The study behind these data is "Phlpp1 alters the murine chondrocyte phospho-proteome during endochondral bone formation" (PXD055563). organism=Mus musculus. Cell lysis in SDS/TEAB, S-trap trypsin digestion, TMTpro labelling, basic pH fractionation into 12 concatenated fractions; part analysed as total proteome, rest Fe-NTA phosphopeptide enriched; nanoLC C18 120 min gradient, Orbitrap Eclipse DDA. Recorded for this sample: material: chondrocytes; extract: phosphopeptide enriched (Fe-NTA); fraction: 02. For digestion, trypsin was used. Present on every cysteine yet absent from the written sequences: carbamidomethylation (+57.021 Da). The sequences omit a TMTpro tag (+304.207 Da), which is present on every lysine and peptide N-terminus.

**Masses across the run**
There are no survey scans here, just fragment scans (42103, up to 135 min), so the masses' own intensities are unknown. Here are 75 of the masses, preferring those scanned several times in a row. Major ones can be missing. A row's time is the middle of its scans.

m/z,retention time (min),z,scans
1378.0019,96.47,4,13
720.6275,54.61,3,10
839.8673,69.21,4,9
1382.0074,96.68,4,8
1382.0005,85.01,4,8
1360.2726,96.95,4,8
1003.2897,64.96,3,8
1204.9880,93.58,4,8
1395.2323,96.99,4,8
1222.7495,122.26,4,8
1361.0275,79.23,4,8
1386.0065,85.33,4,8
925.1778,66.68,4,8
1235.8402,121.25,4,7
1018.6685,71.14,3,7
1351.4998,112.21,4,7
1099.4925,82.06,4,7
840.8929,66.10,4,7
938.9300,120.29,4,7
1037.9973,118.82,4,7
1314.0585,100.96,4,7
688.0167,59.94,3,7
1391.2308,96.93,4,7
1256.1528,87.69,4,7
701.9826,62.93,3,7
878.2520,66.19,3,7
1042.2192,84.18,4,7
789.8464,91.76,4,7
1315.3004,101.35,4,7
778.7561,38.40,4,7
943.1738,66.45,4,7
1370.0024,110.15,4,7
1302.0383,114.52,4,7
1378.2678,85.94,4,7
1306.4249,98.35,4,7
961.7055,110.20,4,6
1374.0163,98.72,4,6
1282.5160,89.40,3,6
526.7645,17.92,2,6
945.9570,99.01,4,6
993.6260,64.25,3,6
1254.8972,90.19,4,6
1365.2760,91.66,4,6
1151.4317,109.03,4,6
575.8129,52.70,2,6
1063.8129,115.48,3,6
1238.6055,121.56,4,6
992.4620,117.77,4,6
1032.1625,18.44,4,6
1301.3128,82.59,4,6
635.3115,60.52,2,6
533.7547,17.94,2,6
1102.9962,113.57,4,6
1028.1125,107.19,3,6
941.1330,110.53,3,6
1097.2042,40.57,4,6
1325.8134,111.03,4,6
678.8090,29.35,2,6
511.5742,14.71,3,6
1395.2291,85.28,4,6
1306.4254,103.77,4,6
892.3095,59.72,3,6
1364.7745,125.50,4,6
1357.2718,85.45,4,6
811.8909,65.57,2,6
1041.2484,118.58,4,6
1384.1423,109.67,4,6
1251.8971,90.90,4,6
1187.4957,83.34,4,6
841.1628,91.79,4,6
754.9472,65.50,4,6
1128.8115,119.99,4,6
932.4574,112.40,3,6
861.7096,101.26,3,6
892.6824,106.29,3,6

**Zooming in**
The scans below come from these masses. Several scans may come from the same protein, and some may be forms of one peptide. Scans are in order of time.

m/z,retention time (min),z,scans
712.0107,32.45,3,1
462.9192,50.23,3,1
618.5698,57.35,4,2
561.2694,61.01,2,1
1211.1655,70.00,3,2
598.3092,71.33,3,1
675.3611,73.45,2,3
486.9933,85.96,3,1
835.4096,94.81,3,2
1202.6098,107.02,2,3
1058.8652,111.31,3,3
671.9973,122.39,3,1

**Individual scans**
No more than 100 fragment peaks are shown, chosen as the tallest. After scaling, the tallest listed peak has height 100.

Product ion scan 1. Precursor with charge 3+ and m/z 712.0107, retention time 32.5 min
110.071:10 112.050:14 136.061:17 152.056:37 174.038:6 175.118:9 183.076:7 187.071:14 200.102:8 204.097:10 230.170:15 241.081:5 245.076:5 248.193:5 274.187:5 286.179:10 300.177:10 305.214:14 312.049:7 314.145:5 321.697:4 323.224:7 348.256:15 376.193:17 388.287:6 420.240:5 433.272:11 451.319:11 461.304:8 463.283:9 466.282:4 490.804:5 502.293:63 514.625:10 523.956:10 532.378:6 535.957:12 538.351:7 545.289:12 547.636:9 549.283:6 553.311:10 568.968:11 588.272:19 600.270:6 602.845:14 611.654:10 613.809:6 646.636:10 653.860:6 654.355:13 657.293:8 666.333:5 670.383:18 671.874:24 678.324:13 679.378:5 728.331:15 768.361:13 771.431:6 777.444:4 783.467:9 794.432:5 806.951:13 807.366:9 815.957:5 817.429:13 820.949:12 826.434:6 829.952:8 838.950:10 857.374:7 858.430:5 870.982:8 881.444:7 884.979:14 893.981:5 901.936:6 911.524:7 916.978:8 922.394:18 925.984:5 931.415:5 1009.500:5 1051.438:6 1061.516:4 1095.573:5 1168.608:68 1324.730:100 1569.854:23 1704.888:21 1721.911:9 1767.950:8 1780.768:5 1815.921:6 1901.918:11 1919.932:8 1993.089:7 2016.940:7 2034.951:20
Peak identities: 204.10 (y2), 588.27 (y6), 433.27 (b1), 600.27 (b2), 768.36 (b4), 881.44 (b5), 1009.50 (b6), 901.94 (b13^2), 187.07 (y2-NH3), 314.15 (y3-H2O), 1061.52 (y10-CH4SO), 502.29 (b2-H3PO4), 670.38 (b4-H3PO4), 783.47 (b5-H3PO4), 911.52 (b6-H3PO4), 602.85 (b8-H3PO4^2), 817.43 (b12-H3PO4^2), 1704.89 (b13-H3PO4), 916.98 (b14-H3PO4^2), 110.07 (imm H), 305.21 (intact tag)
Possible peptides:
1) QS[+79.9663]PALQHRPM[+15.9949]GQAQAN, probability 90%
2) QS[+79.9663]PALQHRP[+15.9949]MGQAQAN, probability 5%
From: Membrane-associated guanylate kinase, WW and PDZ domain-containing protein 3 (Magi3, Q9EQJ9)

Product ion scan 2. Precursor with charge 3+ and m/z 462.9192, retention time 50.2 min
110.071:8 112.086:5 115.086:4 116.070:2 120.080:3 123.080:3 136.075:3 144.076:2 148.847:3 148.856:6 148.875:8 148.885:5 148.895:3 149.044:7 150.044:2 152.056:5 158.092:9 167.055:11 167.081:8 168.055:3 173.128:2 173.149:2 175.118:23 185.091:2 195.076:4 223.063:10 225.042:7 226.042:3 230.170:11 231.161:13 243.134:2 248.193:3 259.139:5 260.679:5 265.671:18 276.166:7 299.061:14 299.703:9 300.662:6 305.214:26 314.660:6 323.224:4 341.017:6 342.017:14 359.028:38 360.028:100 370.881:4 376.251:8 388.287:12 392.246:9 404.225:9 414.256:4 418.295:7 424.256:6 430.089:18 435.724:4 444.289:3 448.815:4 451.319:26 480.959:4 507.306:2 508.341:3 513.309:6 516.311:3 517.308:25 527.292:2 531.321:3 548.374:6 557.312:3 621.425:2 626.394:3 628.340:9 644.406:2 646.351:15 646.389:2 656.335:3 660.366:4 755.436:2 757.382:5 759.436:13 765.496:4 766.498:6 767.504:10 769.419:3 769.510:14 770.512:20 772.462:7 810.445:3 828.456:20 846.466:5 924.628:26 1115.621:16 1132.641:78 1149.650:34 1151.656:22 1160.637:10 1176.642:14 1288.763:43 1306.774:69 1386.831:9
Peak identities: 175.12 (y1), 276.17 (y2), 404.23 (y3), 517.31 (y4), 646.35 (y5), 759.44 (y6), 231.16 (b1^2), 314.66 (b2^2), 435.72 (b4^2), 158.09 (y1-NH3), 259.14 (y2-NH3), 628.34 (y5-H2O), 828.46 (y7-H3PO4), 265.67 (b2-H3PO4^2), 772.46 (b4-H3PO4), 507.31 (b6-H3PO4^2), 112.09 (imm R-NH3), 305.21 (intact tag)
Possible peptides:
1) RS[+79.9663]LELQTR, probability 99%
From: FYVE, RhoGEF and PH domain-containing protein 3 (Fgd3, O88842)

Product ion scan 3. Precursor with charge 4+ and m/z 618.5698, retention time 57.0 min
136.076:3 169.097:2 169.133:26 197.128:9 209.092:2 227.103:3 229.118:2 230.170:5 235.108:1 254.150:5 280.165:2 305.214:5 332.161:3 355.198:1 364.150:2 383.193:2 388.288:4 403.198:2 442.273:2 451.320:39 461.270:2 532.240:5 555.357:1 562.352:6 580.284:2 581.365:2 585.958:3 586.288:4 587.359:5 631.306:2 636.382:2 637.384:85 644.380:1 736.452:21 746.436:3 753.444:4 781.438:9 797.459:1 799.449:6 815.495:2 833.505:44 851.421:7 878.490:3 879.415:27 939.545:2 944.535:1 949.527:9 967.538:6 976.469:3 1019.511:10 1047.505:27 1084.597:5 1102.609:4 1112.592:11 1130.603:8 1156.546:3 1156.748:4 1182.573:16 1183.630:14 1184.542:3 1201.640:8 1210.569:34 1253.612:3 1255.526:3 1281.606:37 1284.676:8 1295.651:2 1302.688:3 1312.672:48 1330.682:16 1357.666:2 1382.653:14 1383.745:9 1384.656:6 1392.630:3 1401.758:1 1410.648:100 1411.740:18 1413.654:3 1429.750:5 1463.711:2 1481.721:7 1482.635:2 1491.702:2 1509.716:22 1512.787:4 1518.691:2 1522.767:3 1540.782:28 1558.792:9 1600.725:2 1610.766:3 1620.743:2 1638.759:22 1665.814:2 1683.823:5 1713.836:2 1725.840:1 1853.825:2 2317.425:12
Peak identities: 451.32 (y1), 637.38 (y3), 736.45 (y4), 833.51 (y5), 879.42 (b5), 976.47 (b6), 1047.51 (b7), 1210.57 (b8), 1281.61 (b9), 1410.65 (b10), 1509.72 (b11), 1638.76 (b12), 631.31 (b15^3), 562.35 (y2-H2O), 815.50 (y5-H2O), 944.54 (y6-H2O), 587.36 (b3-H3PO4), 644.38 (b4-H3PO4), 781.44 (b5-H3PO4), 878.49 (b6-H3PO4), 949.53 (b7-H3PO4), 1112.59 (b8-H3PO4), 1183.63 (b9-H3PO4), 1312.67 (b10-H3PO4), 1392.63 (b10-H2O), 1411.74 (b11-H3PO4), 1491.70 (b11-H2O), 1540.78 (b12-H3PO4), 1620.74 (b12-H2O), 851.42 (a5), 1019.51 (a7), 1182.57 (a8), 1253.61 (a9), 1382.65 (a10), 1481.72 (a11), 1610.77 (a12), 169.10 (int(PA)), 169.13 (int(PV-CO)), 197.13 (int(PV)), 209.09 (int(EP-H2O)), 227.10 (int(EP)), 229.12 (int(EV)), 235.11 (int(AY)), 254.15 (int(PVG)), 332.16 (int(PAY)), 364.15 (int(YAE)), 383.19 (int(EPVG)), 403.20 (int(PAYA)), 532.24 (int(PAYAE)), 136.08 (imm Y), 305.21 (intact tag)
Possible peptides:
1) RGS[+79.9663]GHPAYAEVEPVGEK, probability 99%
From: Plexin domain-containing protein 2 (Plxdc2, Q9DC11)

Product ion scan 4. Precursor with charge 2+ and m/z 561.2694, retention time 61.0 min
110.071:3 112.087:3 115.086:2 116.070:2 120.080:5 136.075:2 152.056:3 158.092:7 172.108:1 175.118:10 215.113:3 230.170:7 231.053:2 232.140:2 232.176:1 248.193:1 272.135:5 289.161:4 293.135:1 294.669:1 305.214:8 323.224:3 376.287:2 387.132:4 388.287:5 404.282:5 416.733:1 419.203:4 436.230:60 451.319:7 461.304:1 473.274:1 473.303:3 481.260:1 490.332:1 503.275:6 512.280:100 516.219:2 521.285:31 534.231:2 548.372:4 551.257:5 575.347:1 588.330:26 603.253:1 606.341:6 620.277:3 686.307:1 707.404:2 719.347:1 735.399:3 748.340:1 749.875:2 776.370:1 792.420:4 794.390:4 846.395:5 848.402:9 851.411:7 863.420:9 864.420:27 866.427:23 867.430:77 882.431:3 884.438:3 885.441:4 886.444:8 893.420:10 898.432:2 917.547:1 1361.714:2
Peak identities: 175.12 (y1), 232.14 (y2), 289.16 (y3), 436.23 (y4), 551.26 (y5), 404.28 (b1), 686.31 (b3), 158.09 (y1-NH3), 215.11 (y2-NH3), 272.14 (y3-NH3), 419.20 (y4-NH3), 534.23 (y5-NH3), 620.28 (y6-H3PO4), 473.30 (b2-H3PO4), 588.33 (b3-H3PO4), 735.40 (b4-H3PO4), 792.42 (b5-H3PO4), 376.29 (a1), 512.28 (p-H3PO4^2), 112.09 (imm R-NH3), 120.08 (imm F), 305.21 (intact tag)
Possible peptides:
1) VS[+79.9663]DFGGR, probability 99%
From: Replication protein A 70 kDa DNA-binding subunit (Rpa1, Q8VEE4)

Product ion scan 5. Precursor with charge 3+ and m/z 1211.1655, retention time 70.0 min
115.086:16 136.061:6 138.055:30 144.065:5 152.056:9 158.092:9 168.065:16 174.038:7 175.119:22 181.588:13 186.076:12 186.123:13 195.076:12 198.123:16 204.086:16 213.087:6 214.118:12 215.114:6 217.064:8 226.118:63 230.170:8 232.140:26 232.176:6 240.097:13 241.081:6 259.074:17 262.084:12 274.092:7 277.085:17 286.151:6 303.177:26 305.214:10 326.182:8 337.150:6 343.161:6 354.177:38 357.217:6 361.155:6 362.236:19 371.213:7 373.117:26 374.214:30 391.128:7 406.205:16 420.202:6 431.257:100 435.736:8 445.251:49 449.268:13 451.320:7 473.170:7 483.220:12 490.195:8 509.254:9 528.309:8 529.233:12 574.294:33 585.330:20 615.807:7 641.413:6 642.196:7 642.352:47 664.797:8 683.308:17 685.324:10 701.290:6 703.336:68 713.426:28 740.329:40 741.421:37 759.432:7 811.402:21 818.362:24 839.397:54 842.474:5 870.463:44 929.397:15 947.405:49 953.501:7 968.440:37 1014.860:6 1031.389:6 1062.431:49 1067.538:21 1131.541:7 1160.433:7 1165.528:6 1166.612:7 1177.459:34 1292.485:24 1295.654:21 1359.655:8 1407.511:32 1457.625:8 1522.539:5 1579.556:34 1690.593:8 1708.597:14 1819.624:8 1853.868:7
Peak identities: 175.12 (y1), 232.14 (y2), 303.18 (y3), 374.21 (y4), 445.25 (y5), 574.29 (y6), 703.34 (y7), 818.36 (y8), 947.41 (y9), 1062.43 (y10), 1177.46 (y11), 1292.49 (y12), 1407.51 (y13), 1522.54 (y14), 1579.56 (y15), 1708.60 (y16), 1031.39 (y19^2), 362.24 (b1), 529.23 (b2), 683.31 (b4), 740.33 (b5), 839.40 (b6), 968.44 (b7), 1457.63 (b11), 158.09 (y1-NH3), 215.11 (y2-NH3), 286.15 (y3-NH3), 685.32 (y7-H2O), 929.40 (y9-H2O), 1160.43 (y11-NH3), 1690.59 (y16-H2O), 1819.62 (y17-NH3), 431.26 (b2-H3PO4), 528.31 (b3-H3PO4), 585.33 (b4-H3PO4), 642.35 (b5-H3PO4), 741.42 (b6-H3PO4), 870.46 (b7-H3PO4), 1131.54 (b9-H3PO4), 1359.66 (b11-H3PO4), 811.40 (a6), 186.12 (int(NV-CO)), 198.12 (int(PQ-CO)), 214.12 (int(NV)), 226.12 (int(PQ)), 259.07 (int(EM[+15.9949]-H2O)), 262.08 (int(M[+15.9949]N)), 277.09 (int(EM[+15.9949])), 343.16 (int(NVE)), 354.18 (int(PQQ)), 361.16 (int(M[+15.9949]NV)), 373.12 (int(EM[+15.9949]N-H2O)), 391.13 (int(EM[+15.9949]N)), 483.22 (int(PQQE)), 490.20 (int(VEM[+15.9949]N)), 305.21 (intact tag)
Possible peptides:
1) GS[+79.9663]PGGVEM[+15.9949]NVELPQQEGDDDDDEDEEAAAGR, probability 99%
From: BLOC-1-related complex subunit 6 (Borcs6, Q9D6W8)

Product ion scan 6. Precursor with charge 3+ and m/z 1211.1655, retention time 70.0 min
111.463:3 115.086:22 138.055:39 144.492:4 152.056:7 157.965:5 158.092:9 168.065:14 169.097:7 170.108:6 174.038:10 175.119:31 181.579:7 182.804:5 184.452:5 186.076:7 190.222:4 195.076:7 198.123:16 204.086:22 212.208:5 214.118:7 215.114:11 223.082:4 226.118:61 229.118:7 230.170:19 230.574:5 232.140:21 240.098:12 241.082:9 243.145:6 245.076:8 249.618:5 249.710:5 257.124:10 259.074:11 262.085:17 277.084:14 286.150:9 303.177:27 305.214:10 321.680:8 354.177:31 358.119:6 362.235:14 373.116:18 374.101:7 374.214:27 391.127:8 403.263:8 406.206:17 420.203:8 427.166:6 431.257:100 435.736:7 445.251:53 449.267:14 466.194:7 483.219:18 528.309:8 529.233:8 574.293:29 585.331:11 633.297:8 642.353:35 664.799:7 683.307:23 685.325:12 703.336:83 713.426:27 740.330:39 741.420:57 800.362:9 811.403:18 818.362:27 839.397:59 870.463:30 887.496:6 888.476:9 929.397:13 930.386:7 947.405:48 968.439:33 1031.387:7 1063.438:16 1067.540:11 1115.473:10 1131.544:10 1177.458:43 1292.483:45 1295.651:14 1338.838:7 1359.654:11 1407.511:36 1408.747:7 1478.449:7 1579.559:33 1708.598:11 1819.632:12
The same precursor as scan 5 and at about the same time. Shared peaks include scan 5's y8, y9, y11, y12, y13, y15, y16 and y19^2.
Peak identities: 175.12 (y1), 232.14 (y2), 303.18 (y3), 374.21 (y4), 445.25 (y5), 574.29 (y6), 703.34 (y7), 818.36 (y8), 947.41 (y9), 1177.46 (y11), 1292.48 (y12), 1407.51 (y13), 1579.56 (y15), 1708.60 (y16), 1031.39 (y19^2), 362.24 (b1), 529.23 (b2), 683.31 (b4), 740.33 (b5), 839.40 (b6), 968.44 (b7), 1115.47 (b8), 158.09 (y1-NH3), 215.11 (y2-NH3), 286.15 (y3-NH3), 685.33 (y7-H2O), 929.40 (y9-H2O), 930.39 (y9-NH3), 1819.63 (y17-NH3), 431.26 (b2-H3PO4), 528.31 (b3-H3PO4), 585.33 (b4-H3PO4), 642.35 (b5-H3PO4), 741.42 (b6-H3PO4), 870.46 (b7-H3PO4), 1131.54 (b9-H3PO4), 1359.65 (b11-H3PO4), 811.40 (a6), 198.12 (int(PQ-CO)), 214.12 (int(NV)), 226.12 (int(PQ)), 229.12 (int(VE)), 245.08 (int(DE)), 257.12 (int(QQ)), 259.07 (int(EM[+15.9949]-H2O)), 262.09 (int(M[+15.9949]N)), 277.08 (int(EM[+15.9949])), 354.18 (int(PQQ)), 373.12 (int(EM[+15.9949]N-H2O)), 391.13 (int(EM[+15.9949]N)), 483.22 (int(PQQE)), 305.21 (intact tag)
Possible peptides:
1) GS[+79.9663]PGGVEM[+15.9949]NVELPQQEGDDDDDEDEEAAAGR, probability 99%
From: BLOC-1-related complex subunit 6 (Borcs6, Q9D6W8)

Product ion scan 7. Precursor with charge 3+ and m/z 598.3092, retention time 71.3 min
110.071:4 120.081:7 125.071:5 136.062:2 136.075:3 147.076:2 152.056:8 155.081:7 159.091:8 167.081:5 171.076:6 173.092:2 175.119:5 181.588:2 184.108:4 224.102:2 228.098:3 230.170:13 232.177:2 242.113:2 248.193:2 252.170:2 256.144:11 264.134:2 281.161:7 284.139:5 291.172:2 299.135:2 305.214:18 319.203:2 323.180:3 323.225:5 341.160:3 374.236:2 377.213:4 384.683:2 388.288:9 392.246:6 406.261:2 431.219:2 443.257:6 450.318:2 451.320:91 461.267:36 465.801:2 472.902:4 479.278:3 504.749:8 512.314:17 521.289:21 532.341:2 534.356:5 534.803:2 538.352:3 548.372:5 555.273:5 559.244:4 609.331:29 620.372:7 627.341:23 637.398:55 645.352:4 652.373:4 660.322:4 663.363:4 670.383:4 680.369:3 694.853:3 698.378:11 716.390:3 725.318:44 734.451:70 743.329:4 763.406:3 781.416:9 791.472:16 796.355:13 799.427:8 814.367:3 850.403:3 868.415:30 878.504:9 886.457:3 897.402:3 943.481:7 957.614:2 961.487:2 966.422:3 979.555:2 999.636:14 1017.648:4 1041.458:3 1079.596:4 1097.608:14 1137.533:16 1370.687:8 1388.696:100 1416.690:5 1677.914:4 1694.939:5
Peak identities: 451.32 (y1), 637.40 (y2), 319.20 (y2^2), 734.45 (y3), 791.47 (y4), 878.50 (y5), 979.56 (y6), 392.25 (b1), 559.24 (b2), 743.33 (b4), 814.37 (b5), 620.37 (y2-NH3), 609.33 (y9-NH3^2), 461.27 (b2-H3PO4), 645.35 (b4-H3PO4), 725.32 (b4-H2O), 716.39 (b5-H3PO4), 796.36 (b5-H2O), 897.40 (b6-H2O), 961.49 (b8-H3PO4), 1041.46 (b8-H2O), 155.08 (int(GP)), 173.09 (int(AT)), 224.10 (int(SGP-H2O)), 242.11 (int(SGP)), 256.14 (int(PW-CO)), 284.14 (int(PW)), 341.16 (int(GPW)), 159.09 (imm W), 305.21 (intact tag)
Possible peptides:
1) SS[+79.9663]PSATSGPWK, probability 99%
From: Chromosome alignment-maintaining phosphoprotein 1 (Champ1, Q8K327)

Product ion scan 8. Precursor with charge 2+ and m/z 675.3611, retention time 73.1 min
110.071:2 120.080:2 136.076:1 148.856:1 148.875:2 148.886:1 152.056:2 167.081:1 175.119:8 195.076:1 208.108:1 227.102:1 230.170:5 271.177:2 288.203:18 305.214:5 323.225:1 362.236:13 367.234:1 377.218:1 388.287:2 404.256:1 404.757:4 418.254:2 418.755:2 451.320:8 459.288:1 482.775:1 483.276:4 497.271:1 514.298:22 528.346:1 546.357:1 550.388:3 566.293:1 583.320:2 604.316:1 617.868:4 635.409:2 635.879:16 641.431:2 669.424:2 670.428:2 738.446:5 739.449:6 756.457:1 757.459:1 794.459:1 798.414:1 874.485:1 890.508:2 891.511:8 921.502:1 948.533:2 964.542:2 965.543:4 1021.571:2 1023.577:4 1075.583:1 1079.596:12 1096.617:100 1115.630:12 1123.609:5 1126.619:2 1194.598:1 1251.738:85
Peak identities: 175.12 (y1), 288.20 (y2), 514.30 (y4), 362.24 (b1), 459.29 (b2), 669.42 (b4), 271.18 (y2-NH3), 497.27 (y4-NH3), 583.32 (y5-H3PO4), 890.51 (y8-H3PO4), 738.45 (b5-H3PO4), 964.54 (b7-H3PO4), 528.35 (a3), 641.43 (a4), 305.21 (intact tag)
Possible peptides:
1) GPPLS[+79.9663]PEIR, probability 99%
From: Chromosome alignment-maintaining phosphoprotein 1 (Champ1, Q8K327)

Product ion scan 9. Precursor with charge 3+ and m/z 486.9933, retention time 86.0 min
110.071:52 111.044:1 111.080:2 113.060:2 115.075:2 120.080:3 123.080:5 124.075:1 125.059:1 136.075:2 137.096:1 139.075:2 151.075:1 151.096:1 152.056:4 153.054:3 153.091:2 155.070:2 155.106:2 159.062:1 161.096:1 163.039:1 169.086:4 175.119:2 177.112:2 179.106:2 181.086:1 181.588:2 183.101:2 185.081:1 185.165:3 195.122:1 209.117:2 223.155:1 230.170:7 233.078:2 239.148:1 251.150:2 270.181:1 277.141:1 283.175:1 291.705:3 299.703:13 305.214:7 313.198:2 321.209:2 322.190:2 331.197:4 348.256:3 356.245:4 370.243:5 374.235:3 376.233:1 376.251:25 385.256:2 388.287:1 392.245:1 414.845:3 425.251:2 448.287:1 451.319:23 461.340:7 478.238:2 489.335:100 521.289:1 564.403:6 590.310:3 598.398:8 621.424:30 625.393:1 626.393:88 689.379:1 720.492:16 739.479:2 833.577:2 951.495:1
Peak identities: 451.32 (y1), 564.40 (y2), 621.42 (y3), 720.49 (y4), 833.58 (y5), 376.25 (b1), 489.34 (b2), 626.39 (b3), 739.48 (b4), 370.24 (b4^2), 448.29 (b6^2), 348.26 (a1), 461.34 (a2), 598.40 (a3), 223.16 (int(LH-CO)), 251.15 (int(LH)), 270.18 (int(LVG)), 110.07 (imm H), 305.21 (intact tag)
Possible peptides:
1) ALHLVGLK, probability 99%
From: Fatty acid synthase (Fasn, P19096)

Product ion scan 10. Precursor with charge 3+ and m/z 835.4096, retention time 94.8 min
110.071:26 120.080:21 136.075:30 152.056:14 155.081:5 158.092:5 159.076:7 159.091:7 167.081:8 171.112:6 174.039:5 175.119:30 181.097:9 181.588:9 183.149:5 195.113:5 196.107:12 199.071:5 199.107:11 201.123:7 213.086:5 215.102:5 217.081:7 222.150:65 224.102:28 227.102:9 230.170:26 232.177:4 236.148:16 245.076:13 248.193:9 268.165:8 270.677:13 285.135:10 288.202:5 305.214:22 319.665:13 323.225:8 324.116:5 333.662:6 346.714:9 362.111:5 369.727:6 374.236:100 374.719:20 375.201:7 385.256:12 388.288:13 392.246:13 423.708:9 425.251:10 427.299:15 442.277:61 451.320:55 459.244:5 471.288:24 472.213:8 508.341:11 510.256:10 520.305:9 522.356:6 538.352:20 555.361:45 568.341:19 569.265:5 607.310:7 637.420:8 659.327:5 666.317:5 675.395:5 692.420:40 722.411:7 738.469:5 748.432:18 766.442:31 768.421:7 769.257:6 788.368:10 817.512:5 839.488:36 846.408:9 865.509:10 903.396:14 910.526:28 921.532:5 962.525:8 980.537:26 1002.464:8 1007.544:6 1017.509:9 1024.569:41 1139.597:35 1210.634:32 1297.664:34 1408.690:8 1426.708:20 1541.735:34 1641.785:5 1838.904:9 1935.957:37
Peak identities: 175.12 (y1), 288.20 (y2), 385.26 (y3), 442.28 (y4), 555.36 (y5), 692.42 (y6), 346.71 (y6^2), 839.49 (y7), 910.53 (y8), 1024.57 (y9), 1139.60 (y10), 1210.63 (y11), 1297.66 (y12), 1426.71 (y13), 1541.74 (y14), 1838.90 (y17), 1935.96 (y18), 472.21 (b1), 569.27 (b2), 666.32 (b3), 158.09 (y1-NH3), 425.25 (y4-NH3), 675.40 (y6-NH3), 1007.54 (y9-NH3), 1408.69 (y13-H2O), 471.29 (b2-H3PO4), 568.34 (b3-H3PO4), 766.44 (b5-H3PO4), 846.41 (b5-H2O), 865.51 (b6-H3PO4), 980.54 (b7-H3PO4), 155.08 (int(GP)), 159.08 (int(SA)), 171.11 (int(LG)), 181.10 (int(PT-H2O)), 195.11 (int(PP)), 199.07 (int(ES-H2O)), 199.11 (int(PT)), 201.12 (int(TV)), 215.10 (int(VD)), 217.08 (int(ES)), 245.08 (int(DE)), 268.17 (int(LGP)), 285.14 (int(FH)), 510.26 (int(PPTVD)), 607.31 (int(PPPTVD)), 110.07 (imm H), 120.08 (imm F), 305.21 (intact tag)
Possible peptides:
1) S[+79.9663]PPPTVDESADNAFHLGPLR, probability 99%
From: DDB1- and CUL4-associated factor 5 (Dcaf5, Q80T85)

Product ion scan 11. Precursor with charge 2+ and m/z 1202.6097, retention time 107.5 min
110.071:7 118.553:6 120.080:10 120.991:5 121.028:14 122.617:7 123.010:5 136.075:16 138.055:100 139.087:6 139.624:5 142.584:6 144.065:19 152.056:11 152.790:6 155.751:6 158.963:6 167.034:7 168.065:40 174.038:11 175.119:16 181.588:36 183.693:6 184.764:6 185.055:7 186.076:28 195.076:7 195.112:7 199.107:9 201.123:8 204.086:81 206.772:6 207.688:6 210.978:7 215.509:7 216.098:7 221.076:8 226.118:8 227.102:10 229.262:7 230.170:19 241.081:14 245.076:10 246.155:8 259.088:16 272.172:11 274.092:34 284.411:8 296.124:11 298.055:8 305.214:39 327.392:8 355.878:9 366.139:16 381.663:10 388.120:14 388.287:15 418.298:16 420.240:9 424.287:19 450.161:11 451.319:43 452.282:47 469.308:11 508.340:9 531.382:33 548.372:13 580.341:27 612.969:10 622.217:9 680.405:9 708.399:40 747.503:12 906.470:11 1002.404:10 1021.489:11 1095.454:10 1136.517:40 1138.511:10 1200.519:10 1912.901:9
Peak identities: no ion series assigned
Possible peptides: unknown

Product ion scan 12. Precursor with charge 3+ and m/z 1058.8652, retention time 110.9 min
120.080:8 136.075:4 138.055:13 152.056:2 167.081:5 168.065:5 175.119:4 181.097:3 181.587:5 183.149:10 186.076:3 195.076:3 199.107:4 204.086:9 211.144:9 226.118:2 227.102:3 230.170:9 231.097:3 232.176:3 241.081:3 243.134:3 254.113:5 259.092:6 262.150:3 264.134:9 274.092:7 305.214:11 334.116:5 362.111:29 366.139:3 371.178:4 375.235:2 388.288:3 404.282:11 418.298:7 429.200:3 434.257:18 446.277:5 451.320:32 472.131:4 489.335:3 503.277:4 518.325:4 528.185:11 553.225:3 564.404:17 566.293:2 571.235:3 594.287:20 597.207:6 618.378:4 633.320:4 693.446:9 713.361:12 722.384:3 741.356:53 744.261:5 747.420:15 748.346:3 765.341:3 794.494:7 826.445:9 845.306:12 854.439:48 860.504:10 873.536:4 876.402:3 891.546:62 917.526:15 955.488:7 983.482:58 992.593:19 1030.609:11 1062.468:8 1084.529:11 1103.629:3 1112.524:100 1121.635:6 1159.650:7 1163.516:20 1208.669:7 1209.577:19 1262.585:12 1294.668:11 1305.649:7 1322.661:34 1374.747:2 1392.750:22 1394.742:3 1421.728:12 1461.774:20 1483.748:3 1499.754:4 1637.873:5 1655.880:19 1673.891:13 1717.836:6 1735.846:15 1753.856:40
Peak identities: 451.32 (y1), 564.40 (y2), 693.45 (y3), 794.49 (y4), 891.55 (y5), 446.28 (y5^2), 992.59 (y6), 1121.64 (y7), 1208.67 (y8), 1392.75 (y10), 1753.86 (y13), 434.26 (b1), 594.29 (b2), 741.36 (b3), 854.44 (b4), 983.48 (b5), 1112.52 (b6), 1209.58 (b7), 1322.66 (b8), 1421.73 (b9), 873.54 (y5-H2O), 1103.63 (y7-H2O), 1374.75 (y10-H2O), 1461.77 (y11-H3PO4), 1655.88 (y13-H3PO4), 1735.85 (y13-H2O), 566.29 (a2), 713.36 (a3), 826.45 (a4), 955.49 (a5), 1084.53 (a6), 1294.67 (a8), 181.10 (int(TP-H2O)), 183.15 (int(PL-CO)), 199.11 (int(TP)), 211.14 (int(PL)), 227.10 (int(EP)), 231.10 (int(ET)), 241.08 (int(EE-H2O)), 243.13 (int(LE)), 259.09 (int(EE)), 362.11 (int(PPS[+79.9663])), 429.20 (int(ETPT)), 120.08 (imm F), 305.21 (intact tag)
Possible peptides:
1) ECFLEEPLVPPS[+79.9663]PSSETPTELK, probability 98%
From: FYVE, RhoGEF and PH domain-containing protein 3 (Fgd3, O88842)

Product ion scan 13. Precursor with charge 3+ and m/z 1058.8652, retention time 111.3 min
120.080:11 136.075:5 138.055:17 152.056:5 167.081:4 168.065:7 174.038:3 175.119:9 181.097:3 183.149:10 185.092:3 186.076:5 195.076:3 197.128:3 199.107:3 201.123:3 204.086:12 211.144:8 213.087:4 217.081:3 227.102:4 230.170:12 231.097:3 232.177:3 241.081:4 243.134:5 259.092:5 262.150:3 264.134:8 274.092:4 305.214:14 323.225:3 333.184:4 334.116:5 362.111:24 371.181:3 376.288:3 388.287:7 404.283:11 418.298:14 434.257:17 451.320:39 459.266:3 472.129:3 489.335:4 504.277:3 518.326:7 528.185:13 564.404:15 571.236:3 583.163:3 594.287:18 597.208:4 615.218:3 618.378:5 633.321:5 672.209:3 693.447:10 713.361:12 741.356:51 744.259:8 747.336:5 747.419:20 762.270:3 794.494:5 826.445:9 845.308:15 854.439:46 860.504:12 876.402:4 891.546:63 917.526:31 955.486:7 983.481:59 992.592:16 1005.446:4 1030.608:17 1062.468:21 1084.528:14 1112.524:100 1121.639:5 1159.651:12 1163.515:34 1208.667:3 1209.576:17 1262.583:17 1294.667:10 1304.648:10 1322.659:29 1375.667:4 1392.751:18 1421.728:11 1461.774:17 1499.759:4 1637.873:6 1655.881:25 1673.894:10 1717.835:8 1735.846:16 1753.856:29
The same precursor as scan 12 and at about the same time. The peaks in common include that scan's y3, y4, y5, y6, y7, y8, y10 and y13.
Peak identities: 451.32 (y1), 564.40 (y2), 693.45 (y3), 794.49 (y4), 891.55 (y5), 992.59 (y6), 1121.64 (y7), 1208.67 (y8), 1392.75 (y10), 1753.86 (y13), 434.26 (b1), 594.29 (b2), 741.36 (b3), 854.44 (b4), 983.48 (b5), 1112.52 (b6), 1209.58 (b7), 1322.66 (b8), 1421.73 (b9), 1461.77 (y11-H3PO4), 1655.88 (y13-H3PO4), 1735.85 (y13-H2O), 1304.65 (b8-H2O), 713.36 (a3), 826.45 (a4), 955.49 (a5), 1084.53 (a6), 1294.67 (a8), 167.08 (int(PS-H2O)), 181.10 (int(TP-H2O)), 183.15 (int(PL-CO)), 185.09 (int(PS)), 197.13 (int(VP)), 199.11 (int(TP)), 211.14 (int(PL)), 213.09 (int(ET-H2O)), 217.08 (int(SE)), 227.10 (int(EP)), 231.10 (int(ET)), 241.08 (int(EE-H2O)), 243.13 (int(LE)), 259.09 (int(EE)), 362.11 (int(PPS[+79.9663])), 120.08 (imm F), 305.21 (intact tag)
Possible peptides:
1) ECFLEEPLVPPS[+79.9663]PSSETPTELK, probability 95%
From: FYVE, RhoGEF and PH domain-containing protein 3 (Fgd3, O88842)

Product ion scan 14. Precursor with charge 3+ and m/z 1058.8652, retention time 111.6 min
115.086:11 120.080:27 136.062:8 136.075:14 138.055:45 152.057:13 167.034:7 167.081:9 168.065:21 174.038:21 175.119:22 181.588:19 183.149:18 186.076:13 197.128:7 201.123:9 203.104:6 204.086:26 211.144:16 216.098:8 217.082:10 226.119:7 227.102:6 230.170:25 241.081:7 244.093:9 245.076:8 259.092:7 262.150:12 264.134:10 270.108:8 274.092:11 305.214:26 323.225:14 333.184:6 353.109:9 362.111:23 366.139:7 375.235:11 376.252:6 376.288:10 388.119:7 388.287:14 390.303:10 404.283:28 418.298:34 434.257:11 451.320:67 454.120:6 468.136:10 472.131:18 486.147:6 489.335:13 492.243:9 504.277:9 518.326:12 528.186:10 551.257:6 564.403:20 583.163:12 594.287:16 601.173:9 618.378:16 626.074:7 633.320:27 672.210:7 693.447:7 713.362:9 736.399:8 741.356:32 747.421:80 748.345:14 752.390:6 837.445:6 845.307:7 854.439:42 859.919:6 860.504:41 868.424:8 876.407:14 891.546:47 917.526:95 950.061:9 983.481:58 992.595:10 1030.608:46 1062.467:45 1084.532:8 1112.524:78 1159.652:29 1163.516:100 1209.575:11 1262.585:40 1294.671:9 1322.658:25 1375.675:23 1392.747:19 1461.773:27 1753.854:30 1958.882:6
The same precursor as scan 12. The peaks in common include scan 12's b8, y1, y2, y3, y5, y6, y10 and y13.
Peak identities: 451.32 (y1), 564.40 (y2), 693.45 (y3), 891.55 (y5), 992.60 (y6), 1392.75 (y10), 1753.85 (y13), 434.26 (b1), 594.29 (b2), 741.36 (b3), 854.44 (b4), 983.48 (b5), 1112.52 (b6), 1209.58 (b7), 1322.66 (b8), 1461.77 (y11-H3PO4), 868.42 (y13-H2O^2), 713.36 (a3), 1084.53 (a6), 1294.67 (a8), 362.11 (int(PPS[+79.9663])), 120.08 (imm F), 305.21 (intact tag)
Possible peptides:
1) ECFLEEPLVPPS[+79.9663]PSSETPTELK, probability 80%
2) ECFLEEPLVPPSPSS[+79.9663]ETPTELK, probability 10%
3) ECFLEEPLVPPSPS[+79.9663]SETPTELK, probability 5%
From: FYVE, RhoGEF and PH domain-containing protein 3 (Fgd3, O88842)

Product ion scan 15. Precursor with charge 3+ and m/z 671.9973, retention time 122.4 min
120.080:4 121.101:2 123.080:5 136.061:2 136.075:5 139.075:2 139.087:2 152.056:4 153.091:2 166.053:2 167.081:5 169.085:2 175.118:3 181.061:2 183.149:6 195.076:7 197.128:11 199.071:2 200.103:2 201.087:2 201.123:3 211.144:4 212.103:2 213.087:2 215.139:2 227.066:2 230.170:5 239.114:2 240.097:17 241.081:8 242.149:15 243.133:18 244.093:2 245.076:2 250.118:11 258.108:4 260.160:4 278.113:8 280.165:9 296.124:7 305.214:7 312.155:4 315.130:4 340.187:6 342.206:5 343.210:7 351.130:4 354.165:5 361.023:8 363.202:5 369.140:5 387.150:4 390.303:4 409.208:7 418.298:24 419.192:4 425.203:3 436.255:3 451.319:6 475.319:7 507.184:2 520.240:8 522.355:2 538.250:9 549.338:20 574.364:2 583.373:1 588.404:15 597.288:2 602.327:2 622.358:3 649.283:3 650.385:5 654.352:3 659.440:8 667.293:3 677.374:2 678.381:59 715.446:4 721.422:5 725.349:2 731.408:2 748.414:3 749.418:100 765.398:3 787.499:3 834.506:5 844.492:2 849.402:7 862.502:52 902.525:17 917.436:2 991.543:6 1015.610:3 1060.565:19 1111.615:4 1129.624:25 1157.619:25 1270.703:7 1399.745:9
Peak identities: 260.16 (y2), 418.30 (b1), 549.34 (b2), 678.38 (b3), 749.42 (b4), 862.50 (b5), 991.54 (b6), 242.15 (y2-H2O), 243.13 (y2-NH3), 731.41 (b4-H2O), 844.49 (b5-H2O), 1060.57 (b7-H3PO4), 1157.62 (b8-H3PO4), 1270.70 (b9-H3PO4), 1399.75 (b10-H3PO4), 390.30 (a1), 650.39 (a3), 721.42 (a4), 834.51 (a5), 183.15 (int(PL-CO)), 201.09 (int(EA)), 211.14 (int(PL)), 240.10 (int(EQ-H2O)), 258.11 (int(EQ)), 340.19 (int(PLE)), 369.14 (int(EEQ-H2O)), 387.15 (int(EEQ)), 507.18 (int(LES[+79.9663]P)), 597.29 (int(PLEEQ)), 725.35 (int(PLEEQQ)), 305.21 (intact tag)
Possible peptides:
1) LMEALES[+79.9663]PLEEQQI, probability 99%
From: Chromosome alignment-maintaining phosphoprotein 1 (Champ1, Q8K327)

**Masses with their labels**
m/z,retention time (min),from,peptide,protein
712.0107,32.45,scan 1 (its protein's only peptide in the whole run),QS[+79.9663]PALQHRPM[+15.9949]GQAQAN (site uncertain),Magi3 (rests on one peptide)
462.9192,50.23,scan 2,RS[+79.9663]LELQTR,Fgd3
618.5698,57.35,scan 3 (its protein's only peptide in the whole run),RGS[+79.9663]GHPAYAEVEPVGEK,Plxdc2 (rests on one peptide)
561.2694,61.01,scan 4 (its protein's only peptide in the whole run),VS[+79.9663]DFGGR,Rpa1 (rests on one peptide)
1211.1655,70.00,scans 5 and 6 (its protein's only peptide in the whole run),GS[+79.9663]PGGVEM[+15.9949]NVELPQQEGDDDDDEDEEAAAGR,Borcs6 (rests on one peptide)
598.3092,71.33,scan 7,SS[+79.9663]PSATSGPWK,Champ1
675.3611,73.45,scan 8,GPPLS[+79.9663]PEIR,Champ1
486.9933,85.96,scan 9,ALHLVGLK,Fasn
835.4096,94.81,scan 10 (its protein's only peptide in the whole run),S[+79.9663]PPPTVDESADNAFHLGPLR,Dcaf5 (rests on one peptide)
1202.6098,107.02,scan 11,unknown,-
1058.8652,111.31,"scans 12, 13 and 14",ECFLEEPLVPPS[+79.9663]PSSETPTELK,Fgd3
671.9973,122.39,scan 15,LMEALES[+79.9663]PLEEQQI,Champ1

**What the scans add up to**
- Scans 2, 12, 13 and 14: 2 peptides of FYVE, RhoGEF and PH domain-containing protein 3 (Fgd3, O88842). These scans cover residues 441-448 and 578-599 of its 733 residues.
- Scans 7, 8 and 15: 3 peptides of Chromosome alignment-maintaining phosphoprotein 1 (Champ1, Q8K327). These scans cover residues 315-325, 412-420 and 789-802 of its 802 residues.